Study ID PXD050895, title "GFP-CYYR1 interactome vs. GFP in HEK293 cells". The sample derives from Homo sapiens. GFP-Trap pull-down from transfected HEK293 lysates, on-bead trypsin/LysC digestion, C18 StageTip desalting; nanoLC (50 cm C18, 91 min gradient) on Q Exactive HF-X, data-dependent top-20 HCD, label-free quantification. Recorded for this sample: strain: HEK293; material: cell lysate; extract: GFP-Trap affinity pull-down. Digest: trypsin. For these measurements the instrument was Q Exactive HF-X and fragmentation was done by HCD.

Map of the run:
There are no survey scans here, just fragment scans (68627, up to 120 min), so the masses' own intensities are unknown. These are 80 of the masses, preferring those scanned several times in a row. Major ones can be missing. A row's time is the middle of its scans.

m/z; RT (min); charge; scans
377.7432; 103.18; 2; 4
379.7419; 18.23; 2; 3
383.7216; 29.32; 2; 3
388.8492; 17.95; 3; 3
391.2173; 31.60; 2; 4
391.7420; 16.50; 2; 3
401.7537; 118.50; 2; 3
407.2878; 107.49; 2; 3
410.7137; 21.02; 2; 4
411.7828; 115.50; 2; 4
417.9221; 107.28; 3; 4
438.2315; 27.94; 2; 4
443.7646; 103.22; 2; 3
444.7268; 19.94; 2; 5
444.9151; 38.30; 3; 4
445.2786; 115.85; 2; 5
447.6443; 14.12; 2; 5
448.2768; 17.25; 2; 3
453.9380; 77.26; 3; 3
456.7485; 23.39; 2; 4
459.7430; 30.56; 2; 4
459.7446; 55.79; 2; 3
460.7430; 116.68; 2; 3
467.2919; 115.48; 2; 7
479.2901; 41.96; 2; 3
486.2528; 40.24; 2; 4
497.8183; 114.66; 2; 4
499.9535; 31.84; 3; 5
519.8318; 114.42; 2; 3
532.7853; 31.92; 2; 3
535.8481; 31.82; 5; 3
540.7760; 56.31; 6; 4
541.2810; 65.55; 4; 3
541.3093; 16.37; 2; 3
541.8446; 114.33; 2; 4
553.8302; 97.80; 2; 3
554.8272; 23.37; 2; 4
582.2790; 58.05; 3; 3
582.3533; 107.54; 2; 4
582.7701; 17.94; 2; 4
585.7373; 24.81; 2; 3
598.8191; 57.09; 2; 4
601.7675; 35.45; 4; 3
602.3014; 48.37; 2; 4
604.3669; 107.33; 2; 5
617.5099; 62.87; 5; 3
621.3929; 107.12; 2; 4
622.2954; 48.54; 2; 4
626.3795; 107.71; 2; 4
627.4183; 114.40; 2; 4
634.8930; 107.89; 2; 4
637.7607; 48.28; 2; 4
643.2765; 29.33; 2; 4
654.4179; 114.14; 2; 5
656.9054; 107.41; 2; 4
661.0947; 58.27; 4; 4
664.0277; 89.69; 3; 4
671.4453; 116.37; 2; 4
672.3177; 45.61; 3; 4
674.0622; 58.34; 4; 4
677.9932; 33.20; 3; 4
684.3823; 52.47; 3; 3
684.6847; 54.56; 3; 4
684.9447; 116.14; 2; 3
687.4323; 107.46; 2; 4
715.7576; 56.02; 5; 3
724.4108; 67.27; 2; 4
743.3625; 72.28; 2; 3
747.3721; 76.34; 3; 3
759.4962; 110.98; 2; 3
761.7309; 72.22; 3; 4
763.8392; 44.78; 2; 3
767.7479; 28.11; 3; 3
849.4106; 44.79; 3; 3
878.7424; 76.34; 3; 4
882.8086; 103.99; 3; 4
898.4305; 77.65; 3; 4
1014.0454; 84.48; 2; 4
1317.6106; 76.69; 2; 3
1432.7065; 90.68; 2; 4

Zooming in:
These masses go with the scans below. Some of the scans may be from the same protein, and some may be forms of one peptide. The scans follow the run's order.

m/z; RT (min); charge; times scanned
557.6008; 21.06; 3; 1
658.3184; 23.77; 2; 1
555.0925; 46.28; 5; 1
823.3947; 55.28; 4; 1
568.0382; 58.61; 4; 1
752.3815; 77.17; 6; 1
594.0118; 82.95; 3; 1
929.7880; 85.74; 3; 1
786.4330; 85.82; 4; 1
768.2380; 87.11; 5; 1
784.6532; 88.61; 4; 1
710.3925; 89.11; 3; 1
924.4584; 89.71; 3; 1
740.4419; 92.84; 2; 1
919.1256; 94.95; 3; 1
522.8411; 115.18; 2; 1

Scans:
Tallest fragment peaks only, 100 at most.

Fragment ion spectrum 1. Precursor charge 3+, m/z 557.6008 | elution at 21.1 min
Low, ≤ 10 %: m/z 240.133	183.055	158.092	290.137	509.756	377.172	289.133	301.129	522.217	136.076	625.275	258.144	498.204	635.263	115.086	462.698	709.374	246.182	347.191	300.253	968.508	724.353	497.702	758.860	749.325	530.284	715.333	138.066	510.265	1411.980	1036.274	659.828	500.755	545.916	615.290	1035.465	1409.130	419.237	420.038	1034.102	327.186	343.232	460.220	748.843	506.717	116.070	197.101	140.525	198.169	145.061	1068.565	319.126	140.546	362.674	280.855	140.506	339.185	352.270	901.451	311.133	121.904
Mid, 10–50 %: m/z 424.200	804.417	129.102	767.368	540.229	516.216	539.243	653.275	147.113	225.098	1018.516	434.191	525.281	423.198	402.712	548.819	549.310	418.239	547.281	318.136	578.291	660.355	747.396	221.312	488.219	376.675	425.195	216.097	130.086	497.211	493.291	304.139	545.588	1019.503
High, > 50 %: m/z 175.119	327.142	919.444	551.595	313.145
Proposed sequence: HSQYHVDGSLEKDR
Est. probability: 99%
Interpreted peaks: imm. Y at 136.076, int. GS at 145.061, y1-NH3 at 158.092, y1 at 175.119, a2 at 197.101, int. SQ at 216.097, b2 at 225.098, int. EK-H2O at 240.133, int. EK at 258.144, int. YH at 301.129, b5-H2O^2+ at 318.136, b5^2+ at 327.142, b6^2+ at 376.675, y7^2+ at 402.712, y3 at 418.239, b7^2+ at 434.191, y8^2+ at 460.220, b8^2+ at 462.698, b9-H2O^2+ at 497.211, b9-NH3^2+ at 497.702, b4-H2O at 498.204, y9-H2O^2+ at 500.755, y9^2+ at 509.756, b4 at 516.216, y4 at 547.281, precursor-H2O^3+ at 551.595, y10^2+ at 578.291, b5-H2O at 635.263, b5 at 653.275, y11^2+ at 659.828, y5 at 660.355, y12-NH3^2+ at 715.333, y6 at 747.396, b13^2+ at 748.843, y13-NH3^2+ at 758.860, y13^2+ at 767.368, y7 at 804.417, y8 at 919.444, y9 at 1018.516

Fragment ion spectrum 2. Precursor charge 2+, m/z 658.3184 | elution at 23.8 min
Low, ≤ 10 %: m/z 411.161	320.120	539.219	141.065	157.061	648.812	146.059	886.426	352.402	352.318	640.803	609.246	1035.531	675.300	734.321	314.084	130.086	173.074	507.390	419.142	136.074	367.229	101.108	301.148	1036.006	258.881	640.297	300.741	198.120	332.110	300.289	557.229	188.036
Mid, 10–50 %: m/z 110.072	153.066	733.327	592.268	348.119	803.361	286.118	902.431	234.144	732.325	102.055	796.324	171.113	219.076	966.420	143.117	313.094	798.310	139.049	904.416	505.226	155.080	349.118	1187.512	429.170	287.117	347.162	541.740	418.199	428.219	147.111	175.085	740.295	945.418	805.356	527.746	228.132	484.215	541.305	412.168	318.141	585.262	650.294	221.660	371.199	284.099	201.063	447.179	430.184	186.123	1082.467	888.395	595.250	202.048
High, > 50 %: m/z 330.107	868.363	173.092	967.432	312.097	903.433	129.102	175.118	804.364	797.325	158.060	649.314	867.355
Proposed sequence: KGDECELLGHSK
Est. probability: 90%
Interpreted peaks: a1 at 101.108, imm. E at 102.055, imm. H at 110.072, y1-H2O at 129.102, y1-NH3 at 130.086, y1 at 147.111, b2 at 186.123, y2 at 234.144, b3 at 301.148, y3 at 371.199, y4 at 428.219, b4 at 430.184, y5 at 541.305, b10^2+ at 541.740, b11^2+ at 585.262, precursor-H2O^2+ at 649.314, y8 at 886.426, b8 at 888.395, b9 at 945.418, b10 at 1082.467, y11 at 1187.512

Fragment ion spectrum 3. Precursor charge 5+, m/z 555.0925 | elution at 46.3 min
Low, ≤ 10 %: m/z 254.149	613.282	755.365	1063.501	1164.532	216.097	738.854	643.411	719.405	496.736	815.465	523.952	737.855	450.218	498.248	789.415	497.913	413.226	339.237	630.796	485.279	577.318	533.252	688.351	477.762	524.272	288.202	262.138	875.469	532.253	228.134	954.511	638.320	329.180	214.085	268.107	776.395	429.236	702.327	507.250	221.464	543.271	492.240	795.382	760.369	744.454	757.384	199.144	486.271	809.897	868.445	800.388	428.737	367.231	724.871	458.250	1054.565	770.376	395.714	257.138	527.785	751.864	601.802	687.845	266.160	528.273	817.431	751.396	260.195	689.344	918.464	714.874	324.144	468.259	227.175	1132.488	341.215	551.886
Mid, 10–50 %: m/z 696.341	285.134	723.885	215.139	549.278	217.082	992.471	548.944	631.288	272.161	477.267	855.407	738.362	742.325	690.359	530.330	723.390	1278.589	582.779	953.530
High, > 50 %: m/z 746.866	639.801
Proposed sequence: FHKPGENYKTPGYVVTPHTMNLLK
Est. probability: 99%
Interpreted peaks: a2 at 257.138, y2 at 260.195, b2 at 285.134, b3 at 413.226, y7^2+ at 428.737, y8-H2O^2+ at 468.259, y8^2+ at 477.267, b13^3+ at 507.250, y14^3+ at 523.952, y9^2+ at 527.785, y10^2+ at 577.318, b10^2+ at 601.802, b6 at 696.341, y6 at 719.405, b13-NH3^2+ at 751.864, b13^2+ at 760.369, b21^3+ at 800.388, b14^2+ at 809.897, y23^3+ at 875.469, y8 at 953.530, y9 at 1054.565

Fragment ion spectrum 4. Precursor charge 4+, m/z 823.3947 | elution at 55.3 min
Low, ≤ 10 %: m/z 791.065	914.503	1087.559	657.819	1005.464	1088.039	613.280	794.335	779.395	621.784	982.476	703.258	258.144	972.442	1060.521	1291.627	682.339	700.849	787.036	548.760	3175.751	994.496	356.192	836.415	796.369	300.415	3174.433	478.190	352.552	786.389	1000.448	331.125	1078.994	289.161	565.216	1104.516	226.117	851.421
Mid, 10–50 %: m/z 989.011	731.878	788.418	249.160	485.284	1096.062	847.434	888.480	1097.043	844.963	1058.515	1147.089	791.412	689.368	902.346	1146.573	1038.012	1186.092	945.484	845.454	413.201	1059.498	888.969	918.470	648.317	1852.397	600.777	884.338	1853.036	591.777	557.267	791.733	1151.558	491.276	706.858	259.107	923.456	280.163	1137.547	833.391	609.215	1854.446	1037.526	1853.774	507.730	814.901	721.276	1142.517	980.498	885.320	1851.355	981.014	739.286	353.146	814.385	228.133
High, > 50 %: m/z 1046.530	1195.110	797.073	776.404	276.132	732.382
Proposed sequence: FQSDSSSYPTVDSNSLLGQSRLETAESKEK
Est. probability: 99%
Interpreted peaks: y2-H2O at 258.144, b2-NH3 at 259.107, b2 at 276.132, int. QSD at 331.125, int. PTVD at 413.201, b4 at 478.190, int. QSRL at 485.284, y4 at 491.276, b5 at 565.216, b7-H2O at 721.276, y13^2+ at 731.878, y13^2+ 13C at 732.382, b7 at 739.286, y14^2+ at 788.418, y22^3+ at 797.073, y15^2+ at 844.963, y23^3+ at 851.421, b8-H2O at 884.338, b8-NH3 at 885.320, y16^2+ at 888.480, b8 at 902.346, y17^2+ at 945.484, y18-NH3^2+ at 980.498, y18^2+ at 989.011, y19-H2O^2+ at 1037.526, y19-NH3^2+ at 1038.012, y19^2+ at 1046.530, y20-NH3^2+ at 1087.559, y20^2+ at 1096.062, y21^2+ at 1146.573, y22-H2O^2+ at 1186.092, y22^2+ at 1195.110, b24-H2O^2+ at 1291.627

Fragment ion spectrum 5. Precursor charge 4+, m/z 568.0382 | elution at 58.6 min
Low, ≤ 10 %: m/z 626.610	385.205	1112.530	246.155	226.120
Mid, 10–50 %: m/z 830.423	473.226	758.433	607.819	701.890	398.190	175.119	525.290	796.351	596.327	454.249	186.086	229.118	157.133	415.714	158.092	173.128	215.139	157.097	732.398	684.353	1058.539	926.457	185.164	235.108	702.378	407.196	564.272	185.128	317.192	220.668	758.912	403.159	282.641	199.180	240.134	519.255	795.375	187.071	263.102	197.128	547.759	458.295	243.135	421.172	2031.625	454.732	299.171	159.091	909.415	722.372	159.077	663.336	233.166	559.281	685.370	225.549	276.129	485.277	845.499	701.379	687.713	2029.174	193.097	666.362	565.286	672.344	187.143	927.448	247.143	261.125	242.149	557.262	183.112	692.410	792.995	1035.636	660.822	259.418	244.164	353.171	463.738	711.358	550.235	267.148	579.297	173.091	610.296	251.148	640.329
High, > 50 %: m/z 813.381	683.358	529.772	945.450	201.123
Proposed sequence: QSRPGTADLEGVIDFSAAHAAR
Est. probability: 99%
Interpreted peaks: int. GV at 157.097, y1-NH3 at 158.092, int. GT at 159.077, int. TA at 173.091, y1 at 175.119, int. AD at 187.071, int. DL-CO at 201.123, int. LE-CO at 215.139, b4-H2O^2+ at 226.120, int. DL at 229.118, int. FS at 235.108, int. LE at 243.135, y2 at 246.155, int. DF at 263.102, y3 at 317.192, int. GVID at 385.205, b8-H2O^2+ at 398.190, b8^2+ at 407.196, y8^2+ at 415.714, int. DFSA at 421.172, y4 at 454.249, b9-H2O^2+ at 454.732, b9^2+ at 463.738, y9^2+ at 473.226, b10-H2O^2+ at 519.255, y5 at 525.290, y10^2+ at 529.772, b11-H2O^2+ at 547.759, y11^2+ at 579.297, y6 at 596.327, y12^2+ at 607.819, b6-NH3 at 610.296, y13-H2O^2+ at 663.336, y13^2+ at 672.344, y7 at 683.358, b14-H2O^2+ at 711.358, b8-H2O at 795.375, b8-NH3 at 796.351, b8 at 813.381, y8 at 830.423, b9 at 926.457, y9-H2O at 927.448, y9 at 945.450, y10 at 1058.539, b11 at 1112.530

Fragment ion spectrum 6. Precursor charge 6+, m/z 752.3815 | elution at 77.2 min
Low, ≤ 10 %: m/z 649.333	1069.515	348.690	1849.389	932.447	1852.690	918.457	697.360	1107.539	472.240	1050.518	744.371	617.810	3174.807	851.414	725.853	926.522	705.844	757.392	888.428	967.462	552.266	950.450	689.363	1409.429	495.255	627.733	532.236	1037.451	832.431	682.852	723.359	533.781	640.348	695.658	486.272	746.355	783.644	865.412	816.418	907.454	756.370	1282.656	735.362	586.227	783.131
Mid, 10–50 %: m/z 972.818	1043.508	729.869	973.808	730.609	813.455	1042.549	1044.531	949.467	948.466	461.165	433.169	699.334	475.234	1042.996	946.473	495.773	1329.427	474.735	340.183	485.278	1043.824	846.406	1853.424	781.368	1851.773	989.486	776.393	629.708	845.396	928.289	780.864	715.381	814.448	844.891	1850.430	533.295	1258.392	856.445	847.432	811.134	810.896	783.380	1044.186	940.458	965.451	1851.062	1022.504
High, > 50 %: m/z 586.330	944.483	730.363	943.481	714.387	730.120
Proposed sequence: VSTDLLREGAPIEPDPPVSHWKPEAVQYYEDGARIEAAFR
Est. probability: 90%
Interpreted peaks: y9^2+ at 495.773, y11^2+ at 617.810, b13-NH3^2+ at 682.852, y6-NH3 at 689.363, y18^3+ at 695.658, y12^2+ at 699.334, y13^2+ at 780.864, y13^2+ 13C at 781.368, y14^2+ at 844.891, y14^2+ 13C at 845.396, y24^3+ at 940.458, y25^3+ at 972.818, b10 at 1042.549, y18^2+ at 1042.996, y27^3+ at 1043.508

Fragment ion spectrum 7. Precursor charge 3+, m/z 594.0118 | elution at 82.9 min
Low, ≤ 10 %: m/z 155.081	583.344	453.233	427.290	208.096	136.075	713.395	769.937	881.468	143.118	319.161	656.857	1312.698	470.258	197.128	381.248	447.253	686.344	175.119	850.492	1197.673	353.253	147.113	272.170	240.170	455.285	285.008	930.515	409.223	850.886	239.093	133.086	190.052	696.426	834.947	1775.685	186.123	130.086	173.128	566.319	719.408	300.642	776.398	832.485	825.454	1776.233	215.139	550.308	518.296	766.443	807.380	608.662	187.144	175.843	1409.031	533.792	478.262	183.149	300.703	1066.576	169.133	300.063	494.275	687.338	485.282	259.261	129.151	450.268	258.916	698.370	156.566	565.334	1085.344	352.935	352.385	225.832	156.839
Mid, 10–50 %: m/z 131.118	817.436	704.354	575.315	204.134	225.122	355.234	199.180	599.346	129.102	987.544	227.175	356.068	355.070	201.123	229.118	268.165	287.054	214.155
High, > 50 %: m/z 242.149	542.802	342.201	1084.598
Proposed sequence: IQLLDLPGIIEGAKDGK
Est. probability: 99%
Interpreted peaks: y1-H2O at 129.102, y1-NH3 at 130.086, y1 at 147.113, int. PG at 155.081, y2-H2O at 186.123, int. LL-CO at 199.180, int. LD-CO at 201.123, y2 at 204.134, a2 at 214.155, b2-NH3 at 225.122, int. LL at 227.175, int. LD at 229.118, b2 at 242.149, int. LPG at 268.165, y3 at 319.161, int. LLD at 342.201, b3 at 355.234, int. LPGI at 381.248, y8^2+ at 409.223, y4 at 447.253, int. LLDL at 455.285, int. QLLD at 470.258, y10^2+ at 494.275, y5 at 518.296, y11-H2O^2+ at 533.792, y11^2+ at 542.802, b5-H2O at 565.334, b5-NH3 at 566.319, y6 at 575.315, b5 at 583.344, y12^2+ at 599.346, y13^2+ at 656.857, y7-H2O at 686.344, y7-NH3 at 687.338, b6 at 696.426, y7 at 704.354, y14^2+ at 713.395, y15^2+ at 769.937, y8 at 817.436, y16-NH3^2+ at 825.454, b8-H2O at 832.485, b8 at 850.492, y9 at 930.515, y10 at 987.544, y11-H2O at 1066.576, y11 at 1084.598, y12 at 1197.673, y13 at 1312.698

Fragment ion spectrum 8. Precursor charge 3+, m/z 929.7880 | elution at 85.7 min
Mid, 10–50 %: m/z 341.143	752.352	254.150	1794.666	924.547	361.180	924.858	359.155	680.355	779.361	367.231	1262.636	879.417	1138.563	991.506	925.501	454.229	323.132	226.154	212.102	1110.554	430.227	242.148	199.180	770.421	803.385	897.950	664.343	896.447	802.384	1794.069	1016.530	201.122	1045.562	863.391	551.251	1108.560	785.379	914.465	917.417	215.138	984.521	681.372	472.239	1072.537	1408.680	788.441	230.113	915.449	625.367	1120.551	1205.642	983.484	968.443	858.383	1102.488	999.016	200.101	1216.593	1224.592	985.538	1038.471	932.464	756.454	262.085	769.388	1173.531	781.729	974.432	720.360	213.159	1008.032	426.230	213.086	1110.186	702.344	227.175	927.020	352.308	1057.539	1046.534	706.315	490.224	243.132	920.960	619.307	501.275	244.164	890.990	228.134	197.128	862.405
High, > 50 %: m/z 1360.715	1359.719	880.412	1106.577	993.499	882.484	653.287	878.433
Proposed sequence: NM(ox)ITGTAPLDGCILVVAANDGPM(ox)PQTR
Est. probability: 70%
Alternative assignments: something else [30%]
Interpreted peaks: b2 at 262.085, y4 at 501.275, y6-CH4SO at 681.372, b8 at 802.384, b9 at 915.449, y8 at 917.417, y19^2+ at 993.499, y10 at 1102.488, y11 at 1173.531

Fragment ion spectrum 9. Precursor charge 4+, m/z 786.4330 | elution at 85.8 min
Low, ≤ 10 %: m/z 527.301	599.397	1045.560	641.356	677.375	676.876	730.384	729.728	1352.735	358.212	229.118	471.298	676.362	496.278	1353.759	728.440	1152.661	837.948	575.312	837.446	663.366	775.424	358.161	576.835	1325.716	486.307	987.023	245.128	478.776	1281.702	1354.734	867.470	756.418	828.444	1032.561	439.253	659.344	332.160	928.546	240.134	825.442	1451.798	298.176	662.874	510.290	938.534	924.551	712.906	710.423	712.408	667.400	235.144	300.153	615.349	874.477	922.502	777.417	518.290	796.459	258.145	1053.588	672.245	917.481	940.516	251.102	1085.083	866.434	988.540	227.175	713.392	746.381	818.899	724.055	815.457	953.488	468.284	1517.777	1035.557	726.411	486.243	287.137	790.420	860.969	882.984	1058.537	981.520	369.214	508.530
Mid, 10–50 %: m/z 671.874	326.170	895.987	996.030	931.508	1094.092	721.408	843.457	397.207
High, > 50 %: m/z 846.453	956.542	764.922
Proposed sequence: DLEKPFLLPVEAVYSVPGRGTVVTGTLER
Est. probability: 99%
Interpreted peaks: int. LL at 227.175, b2 at 229.118, int. EK-H2O at 240.134, int. PF at 245.128, int. YS at 251.102, int. EK at 258.145, y2-NH3 at 287.137, int. VEA at 300.153, int. PVE at 326.170, b3 at 358.161, int. PFL at 358.212, int. PVEA at 397.207, int. LPVE at 439.253, int. PFLL at 471.298, b8^2+ at 478.776, int. KPFL at 486.307, int. PVEAV at 496.278, y15^3+ at 510.290, y4 at 518.290, b9^2+ at 527.301, y5 at 575.312, b10^2+ at 576.835, b11^2+ at 641.356, y6-NH3 at 659.344, y13-H2O^2+ at 662.874, y13-NH3^2+ at 663.366, y13^2+ at 671.874, y6 at 676.362, b12^2+ at 676.876, b12^2+ 13C at 677.375, y14-H2O^2+ at 712.408, y14-H2O^2+ 13C at 712.906, y14^2+ at 721.408, b13^2+ at 726.411, y21^3+ at 729.728, b6 at 730.384, y15-NH3^2+ at 756.418, y15^2+ at 764.922, y7 at 775.424, b7-H2O at 825.442, y16-H2O^2+ at 837.446, y16-NH3^2+ at 837.948, b7 at 843.457, y16^2+ at 846.453, y17^2+ at 895.987, y18-H2O^2+ at 922.502, a8 at 928.546, y18^2+ at 931.508, b8-H2O at 938.534, b17-H2O^2+ at 940.516, b8 at 956.542, y19-H2O^2+ at 987.023, y19^2+ at 996.030, y10 at 1032.561, y20^2+ at 1045.560, b9 at 1053.588, y21-H2O^2+ at 1085.083, y21^2+ at 1094.092, b10 at 1152.661, b11 at 1281.702, y13-NH3 at 1325.716, b12 at 1352.735, b26-H2O^2+ at 1354.734, b13 at 1451.798

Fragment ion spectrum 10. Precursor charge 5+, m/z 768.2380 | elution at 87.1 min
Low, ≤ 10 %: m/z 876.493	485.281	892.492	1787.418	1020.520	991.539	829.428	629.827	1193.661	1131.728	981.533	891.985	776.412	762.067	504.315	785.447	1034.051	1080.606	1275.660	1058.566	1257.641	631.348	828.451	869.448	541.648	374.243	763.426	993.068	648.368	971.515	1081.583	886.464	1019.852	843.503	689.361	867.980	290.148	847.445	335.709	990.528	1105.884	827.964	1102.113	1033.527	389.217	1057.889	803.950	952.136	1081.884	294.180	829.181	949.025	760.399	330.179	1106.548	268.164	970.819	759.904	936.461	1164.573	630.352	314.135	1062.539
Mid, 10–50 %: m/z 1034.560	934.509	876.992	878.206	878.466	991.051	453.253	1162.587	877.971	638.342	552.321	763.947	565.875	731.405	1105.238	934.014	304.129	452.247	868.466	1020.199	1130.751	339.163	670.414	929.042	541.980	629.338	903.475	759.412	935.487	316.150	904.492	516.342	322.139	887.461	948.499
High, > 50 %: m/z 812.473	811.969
Proposed sequence: GVKRPIVPALVPESLQEQIQSNFIIVIHPGSTTLR
Est. probability: 90%
Interpreted peaks: b3-NH3 at 268.164, y13^3+ at 485.281, b10^2+ at 516.342, y15^3+ at 552.321, b11^2+ at 565.875, b13-NH3^2+ at 670.414, y7 at 731.405, y15^2+ at 827.964, y8 at 868.466, y16^2+ at 891.985, y16^2+ 13C at 892.492, y9 at 981.533, y10 at 1080.606, b11 at 1130.751

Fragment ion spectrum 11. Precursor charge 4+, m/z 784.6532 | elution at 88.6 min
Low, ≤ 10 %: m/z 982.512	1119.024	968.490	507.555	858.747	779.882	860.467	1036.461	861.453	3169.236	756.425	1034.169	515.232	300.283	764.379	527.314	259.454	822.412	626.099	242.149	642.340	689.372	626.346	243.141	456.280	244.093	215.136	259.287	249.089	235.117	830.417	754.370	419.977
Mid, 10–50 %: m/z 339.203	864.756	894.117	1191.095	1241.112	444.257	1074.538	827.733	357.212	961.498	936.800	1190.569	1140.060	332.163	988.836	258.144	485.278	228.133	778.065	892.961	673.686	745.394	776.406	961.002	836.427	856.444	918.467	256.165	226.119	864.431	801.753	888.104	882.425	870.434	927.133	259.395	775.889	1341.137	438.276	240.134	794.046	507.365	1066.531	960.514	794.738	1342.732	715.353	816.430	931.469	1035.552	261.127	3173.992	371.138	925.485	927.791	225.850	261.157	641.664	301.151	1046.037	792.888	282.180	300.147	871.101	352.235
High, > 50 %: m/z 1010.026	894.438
Proposed sequence: VGVTVAQTTMEPHLLEACVRDVLNDTAPR
Est. probability: 99%
Interpreted peaks: int. GVT-H2O at 240.134, b3 at 256.165, int. GVT at 258.144, int. AQT at 301.151, b4-H2O at 339.203, b4 at 357.212, b5-H2O at 438.276, y4 at 444.257, b5 at 456.280, b6 at 527.314, y18^3+ at 673.686, y13^2+ at 715.353, b8 at 756.425, y14^2+ at 779.882, y22^3+ at 827.733, y15^2+ at 836.427, y23^3+ at 870.434, y16^2+ at 892.961, y24^3+ at 894.117, y25^3+ at 927.133, y17^2+ at 961.498, y18^2+ at 1010.026, y19^2+ at 1074.538, y20^2+ at 1140.060, y21^2+ at 1190.569, y22^2+ at 1241.112

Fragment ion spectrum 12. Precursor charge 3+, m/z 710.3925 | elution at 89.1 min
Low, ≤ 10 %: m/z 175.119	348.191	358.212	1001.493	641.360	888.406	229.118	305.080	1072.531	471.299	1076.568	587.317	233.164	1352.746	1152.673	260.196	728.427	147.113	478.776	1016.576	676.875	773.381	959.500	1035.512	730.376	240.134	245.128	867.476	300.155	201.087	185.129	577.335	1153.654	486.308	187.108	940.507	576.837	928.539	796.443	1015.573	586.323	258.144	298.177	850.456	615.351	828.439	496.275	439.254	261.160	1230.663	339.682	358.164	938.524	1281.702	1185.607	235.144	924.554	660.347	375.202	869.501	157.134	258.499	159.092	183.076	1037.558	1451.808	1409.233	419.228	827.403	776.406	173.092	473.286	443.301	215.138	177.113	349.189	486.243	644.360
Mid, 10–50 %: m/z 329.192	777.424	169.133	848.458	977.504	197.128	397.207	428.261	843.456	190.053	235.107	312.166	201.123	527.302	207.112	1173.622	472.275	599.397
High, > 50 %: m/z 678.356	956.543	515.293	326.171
Relative to scan 9, the neutral mass is about 1013.55 Da lighter. Recurring here: that scan's b9^2+, b10, b10^2+, b11, b11^2+, b12, b12^2+ and b13. Moved by the same mass, divided by the ion's charge: that scan's y16^2+ to 339.682 (y6^2+ here), y21^2+ to 587.317 (y11^2+ here).
Proposed sequence: DLEKPFLLPVEAVYSVPGR
Est. probability: 99%
Interpreted peaks: int. PV-CO at 169.133, int. EA-CO at 173.092, y1 at 175.119, int. EA-H2O at 183.076, int. SV at 187.108, int. PV at 197.128, int. EA at 201.087, a2 at 201.123, b2 at 229.118, int. FL-CO at 233.164, int. EK-H2O at 240.134, int. PF at 245.128, int. EK at 258.144, int. FL at 261.160, int. VEA at 300.155, y3-NH3 at 312.166, int. PVE at 326.171, y3 at 329.192, y6^2+ at 339.682, b3 at 358.164, int. PFL at 358.212, int. PVEA at 397.207, y4 at 428.261, int. LPVE at 439.254, int. PFLL at 471.299, b8^2+ at 478.776, int. KPFL at 486.308, int. PVEAV at 496.275, y5 at 515.293, b9^2+ at 527.302, b10^2+ at 576.837, b10^2+ 13C at 577.335, y11^2+ at 587.317, b11^2+ at 641.360, y6-H2O at 660.347, b12^2+ at 676.875, y6 at 678.356, b6 at 730.376, y7 at 777.424, b7 at 843.456, y8 at 848.458, b17-H2O^2+ at 940.507, b8 at 956.543, y9-H2O at 959.500, y9 at 977.504, y10 at 1076.568, b10 at 1152.673, y11 at 1173.622, b11 at 1281.702, b12 at 1352.746, b13 at 1451.808
Looks chimeric with: SFLALDWDPDLK, charge 2, m/z 710.36; its peaks: y1 at 147.113, b2 at 235.107, y2 at 260.196, b3 at 348.191, b4 at 419.228, y4 at 472.275, y6 at 773.381, y7 at 888.406, y8 at 1001.493, y9 at 1072.531, y10 at 1185.607

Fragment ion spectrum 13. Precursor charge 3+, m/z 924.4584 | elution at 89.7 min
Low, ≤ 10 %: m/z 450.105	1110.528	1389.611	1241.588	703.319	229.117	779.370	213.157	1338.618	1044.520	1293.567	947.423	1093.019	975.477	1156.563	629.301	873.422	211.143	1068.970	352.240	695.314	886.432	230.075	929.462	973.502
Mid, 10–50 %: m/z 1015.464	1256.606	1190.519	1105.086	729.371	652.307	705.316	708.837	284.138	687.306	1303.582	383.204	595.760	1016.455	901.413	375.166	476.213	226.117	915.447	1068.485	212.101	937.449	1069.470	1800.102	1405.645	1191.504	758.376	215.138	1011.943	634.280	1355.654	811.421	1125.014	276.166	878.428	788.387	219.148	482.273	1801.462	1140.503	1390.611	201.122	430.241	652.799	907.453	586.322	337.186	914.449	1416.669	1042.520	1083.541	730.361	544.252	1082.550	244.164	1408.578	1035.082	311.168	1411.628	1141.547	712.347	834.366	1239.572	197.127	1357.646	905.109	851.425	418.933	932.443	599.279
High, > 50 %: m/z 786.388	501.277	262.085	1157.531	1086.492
Proposed sequence: NM(ox)ITGTAPLDGCILVVAANDGPMPQTR
Est. probability: 99%
Interpreted peaks: int. IT-H2O at 197.127, int. LD-CO at 201.122, int. PL at 211.143, int. LV at 213.157, int. IT at 215.138, int. PQ at 226.117, int. LD at 229.117, int. ND at 230.075, b2 at 262.085, y2 at 276.166, b3-CH4SO at 311.168, b3 at 375.166, b4 at 476.213, y4 at 501.277, int. PLDGCI at 599.279, b6 at 634.280, b7-H2O at 687.306, b7 at 705.316, y6-NH3 at 712.347, y6 at 729.371, y7 at 786.388, y26^3+ at 886.432, y8 at 901.413, b9 at 915.447, y9 at 1015.464, y10-H2O at 1068.485, y10-NH3 at 1069.470, y10 at 1086.492, y11-NH3 at 1140.503, y11 at 1157.531, b12 at 1190.519, y12-NH3 at 1239.572, y12 at 1256.606, b13 at 1303.582, y13-NH3 at 1338.618, y13 at 1355.654, b14 at 1416.669

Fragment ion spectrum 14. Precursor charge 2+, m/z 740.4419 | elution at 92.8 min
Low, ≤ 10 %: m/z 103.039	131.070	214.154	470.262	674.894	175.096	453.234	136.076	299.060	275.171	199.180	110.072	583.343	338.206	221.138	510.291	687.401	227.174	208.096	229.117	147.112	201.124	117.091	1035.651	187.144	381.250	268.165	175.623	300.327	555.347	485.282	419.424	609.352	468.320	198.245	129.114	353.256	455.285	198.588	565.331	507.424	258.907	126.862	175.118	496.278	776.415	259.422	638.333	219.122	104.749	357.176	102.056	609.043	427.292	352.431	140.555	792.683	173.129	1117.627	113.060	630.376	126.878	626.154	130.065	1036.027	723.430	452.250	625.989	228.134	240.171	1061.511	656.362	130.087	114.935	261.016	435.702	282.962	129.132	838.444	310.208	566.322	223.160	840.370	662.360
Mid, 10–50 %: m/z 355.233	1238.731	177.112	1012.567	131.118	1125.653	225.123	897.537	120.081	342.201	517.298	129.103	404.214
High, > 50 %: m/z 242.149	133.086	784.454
Relative to scan 7, the neutral mass is about 300.14 Da lighter. Recurring here: that scan's b2, b3, b5 and y1. Shifted by that mass: scan 7's y6 to 275.171 (y3 here), y7 to 404.214 (y4 here), y8 to 517.298 (y5 here), y9 to 630.376 (y6 here), y10 to 687.401 (y7 here).
Proposed sequence: IQLLDLPGIIEGAK
Est. probability: 99%
Interpreted peaks: imm. E at 102.056, y1-H2O at 129.103, y1-NH3 at 130.087, y1 at 147.112, int. LL-CO at 199.180, y2-NH3 at 201.124, a2 at 214.154, b2-NH3 at 225.123, int. LL at 227.174, int. LD at 229.117, b2 at 242.149, int. LPG at 268.165, y3 at 275.171, b3-NH3 at 338.206, int. LLD at 342.201, b3 at 355.233, int. LPGI at 381.250, y4 at 404.214, int. LLDL at 455.285, b4 at 468.320, int. QLLD at 470.262, int. PGIIE at 510.291, y5 at 517.298, a5 at 555.347, b5-H2O at 565.331, b5-NH3 at 566.322, b5 at 583.343, y6 at 630.376, y13-H2O^2+ at 674.894, y7 at 687.401, y8 at 784.454, y9 at 897.537, y10 at 1012.567, y11 at 1125.653, y12 at 1238.731

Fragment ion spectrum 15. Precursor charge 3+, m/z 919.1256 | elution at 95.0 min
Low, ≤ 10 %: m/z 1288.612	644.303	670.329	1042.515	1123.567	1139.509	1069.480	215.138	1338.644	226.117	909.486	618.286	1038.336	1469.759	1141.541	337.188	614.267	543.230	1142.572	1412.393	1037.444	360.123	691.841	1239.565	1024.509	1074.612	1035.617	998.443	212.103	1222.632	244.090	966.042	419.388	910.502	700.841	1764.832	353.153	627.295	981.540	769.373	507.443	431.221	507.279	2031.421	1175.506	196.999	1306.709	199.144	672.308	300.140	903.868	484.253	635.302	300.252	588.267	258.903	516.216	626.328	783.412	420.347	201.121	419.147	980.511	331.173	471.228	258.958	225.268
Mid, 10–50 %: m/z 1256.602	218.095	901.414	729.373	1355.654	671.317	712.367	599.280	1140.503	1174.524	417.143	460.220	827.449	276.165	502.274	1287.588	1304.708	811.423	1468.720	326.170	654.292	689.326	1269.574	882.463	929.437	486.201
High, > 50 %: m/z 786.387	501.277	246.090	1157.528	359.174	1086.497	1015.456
Relative to scan 13, this peptide measures about 16.00 Da lighter. Shared peaks include that scan's y4, y6, y8, y9, y10, y11, y12 and y13. Moved by the same mass: scan 13's b2 to 246.090, b3 to 359.174, b4 to 460.220, b6 to 618.286, b7 to 689.326.
Proposed sequence: NMITGTAPLDGCILVVAANDGPMPQTR
Est. probability: 99%
Interpreted peaks: int. VV at 199.144, int. IT at 215.138, a2 at 218.095, int. PQ at 226.117, b2 at 246.090, y2 at 276.165, int. PLD at 326.170, a3 at 331.173, b3 at 359.174, b4 at 460.220, y4-NH3 at 484.253, int. PLDGC at 486.201, y4 at 501.277, int. PLDGCI at 599.280, b6 at 618.286, b7-H2O at 671.317, b7-NH3 at 672.308, b7 at 689.326, y6 at 729.373, y7-NH3 at 769.373, b8 at 786.387, y8 at 901.414, y9-NH3 at 998.443, y9 at 1015.456, y10-NH3 at 1069.480, y10 at 1086.497, y11-H2O at 1139.509, y11-NH3 at 1140.503, y11 at 1157.528, b12 at 1174.524, y12-NH3 at 1239.565, y12 at 1256.602, b13-H2O at 1269.574, b13 at 1287.588, y13-NH3 at 1338.644, y13 at 1355.654

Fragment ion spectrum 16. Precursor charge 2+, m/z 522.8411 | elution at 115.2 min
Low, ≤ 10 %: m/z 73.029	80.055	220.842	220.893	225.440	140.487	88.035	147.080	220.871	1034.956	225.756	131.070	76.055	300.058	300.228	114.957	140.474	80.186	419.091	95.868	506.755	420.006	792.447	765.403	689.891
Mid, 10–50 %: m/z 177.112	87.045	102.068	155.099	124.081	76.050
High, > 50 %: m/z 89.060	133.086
Proposed sequence: none found

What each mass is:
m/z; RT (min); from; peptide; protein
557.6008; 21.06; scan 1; HSQYHVDGSLEKDR; PGAM5
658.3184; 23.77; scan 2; KGDECELLGHSK; TUFM
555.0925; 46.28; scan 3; FHKPGENYKTPGYVVTPHTMNLLK; QARS1
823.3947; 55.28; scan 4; FQSDSSSYPTVDSNSLLGQSRLETAESKEK; SRRM2
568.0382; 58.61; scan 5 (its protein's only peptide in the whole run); QSRPGTADLEGVIDFSAAHAAR; ALKBH1 (rests on one peptide)
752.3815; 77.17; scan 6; VSTDLLREGAPIEPDPPVSHWKPEAVQYYEDGARIEAAFR; PGAM5
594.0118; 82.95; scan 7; IQLLDLPGIIEGAKDGK; DRG1
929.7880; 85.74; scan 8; NM(ox)ITGTAPLDGCILVVAANDGPM(ox)PQTR (uncertain); TUFM, if the peptide is right
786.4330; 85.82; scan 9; DLEKPFLLPVEAVYSVPGRGTVVTGTLER; TUFM
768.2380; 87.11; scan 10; GVKRPIVPALVPESLQEQIQSNFIIVIHPGSTTLR; ACTR8
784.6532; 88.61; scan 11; VGVTVAQTTMEPHLLEACVRDVLNDTAPR; QARS1
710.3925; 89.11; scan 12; DLEKPFLLPVEAVYSVPGR; TUFM
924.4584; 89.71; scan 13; NM(ox)ITGTAPLDGCILVVAANDGPMPQTR; TUFM
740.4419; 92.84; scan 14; IQLLDLPGIIEGAK; DRG1
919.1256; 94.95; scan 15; NMITGTAPLDGCILVVAANDGPMPQTR; TUFM
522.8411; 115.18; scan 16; not assigned; -

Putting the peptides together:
- Scans 1 and 6: 2 peptides of Serine/threonine-protein phosphatase PGAM5, mitochondrial (PGAM5, Q96HS1). These scans cover residues 105-118 and 170-209 of its 289 residues.
- Scans 2, 9, 12, 13 and 15: 4 peptides of Elongation factor Tu, mitochondrial (TUFM, P49411). These scans cover residues 139-165, 256-284 and 289-300 of its 455 residues. Scan 8 may belong here too.
- Scans 3 and 11: 2 peptides of Glutamine--tRNA ligase (QARS1, P47897). These scans cover residues 231-254 and 539-567 of its 775 residues.
- Scans 7 and 14: 2 peptides of Developmentally-regulated GTP-binding protein 1 (DRG1, Q9Y295). These scans cover residues 113-129 of its 367 residues.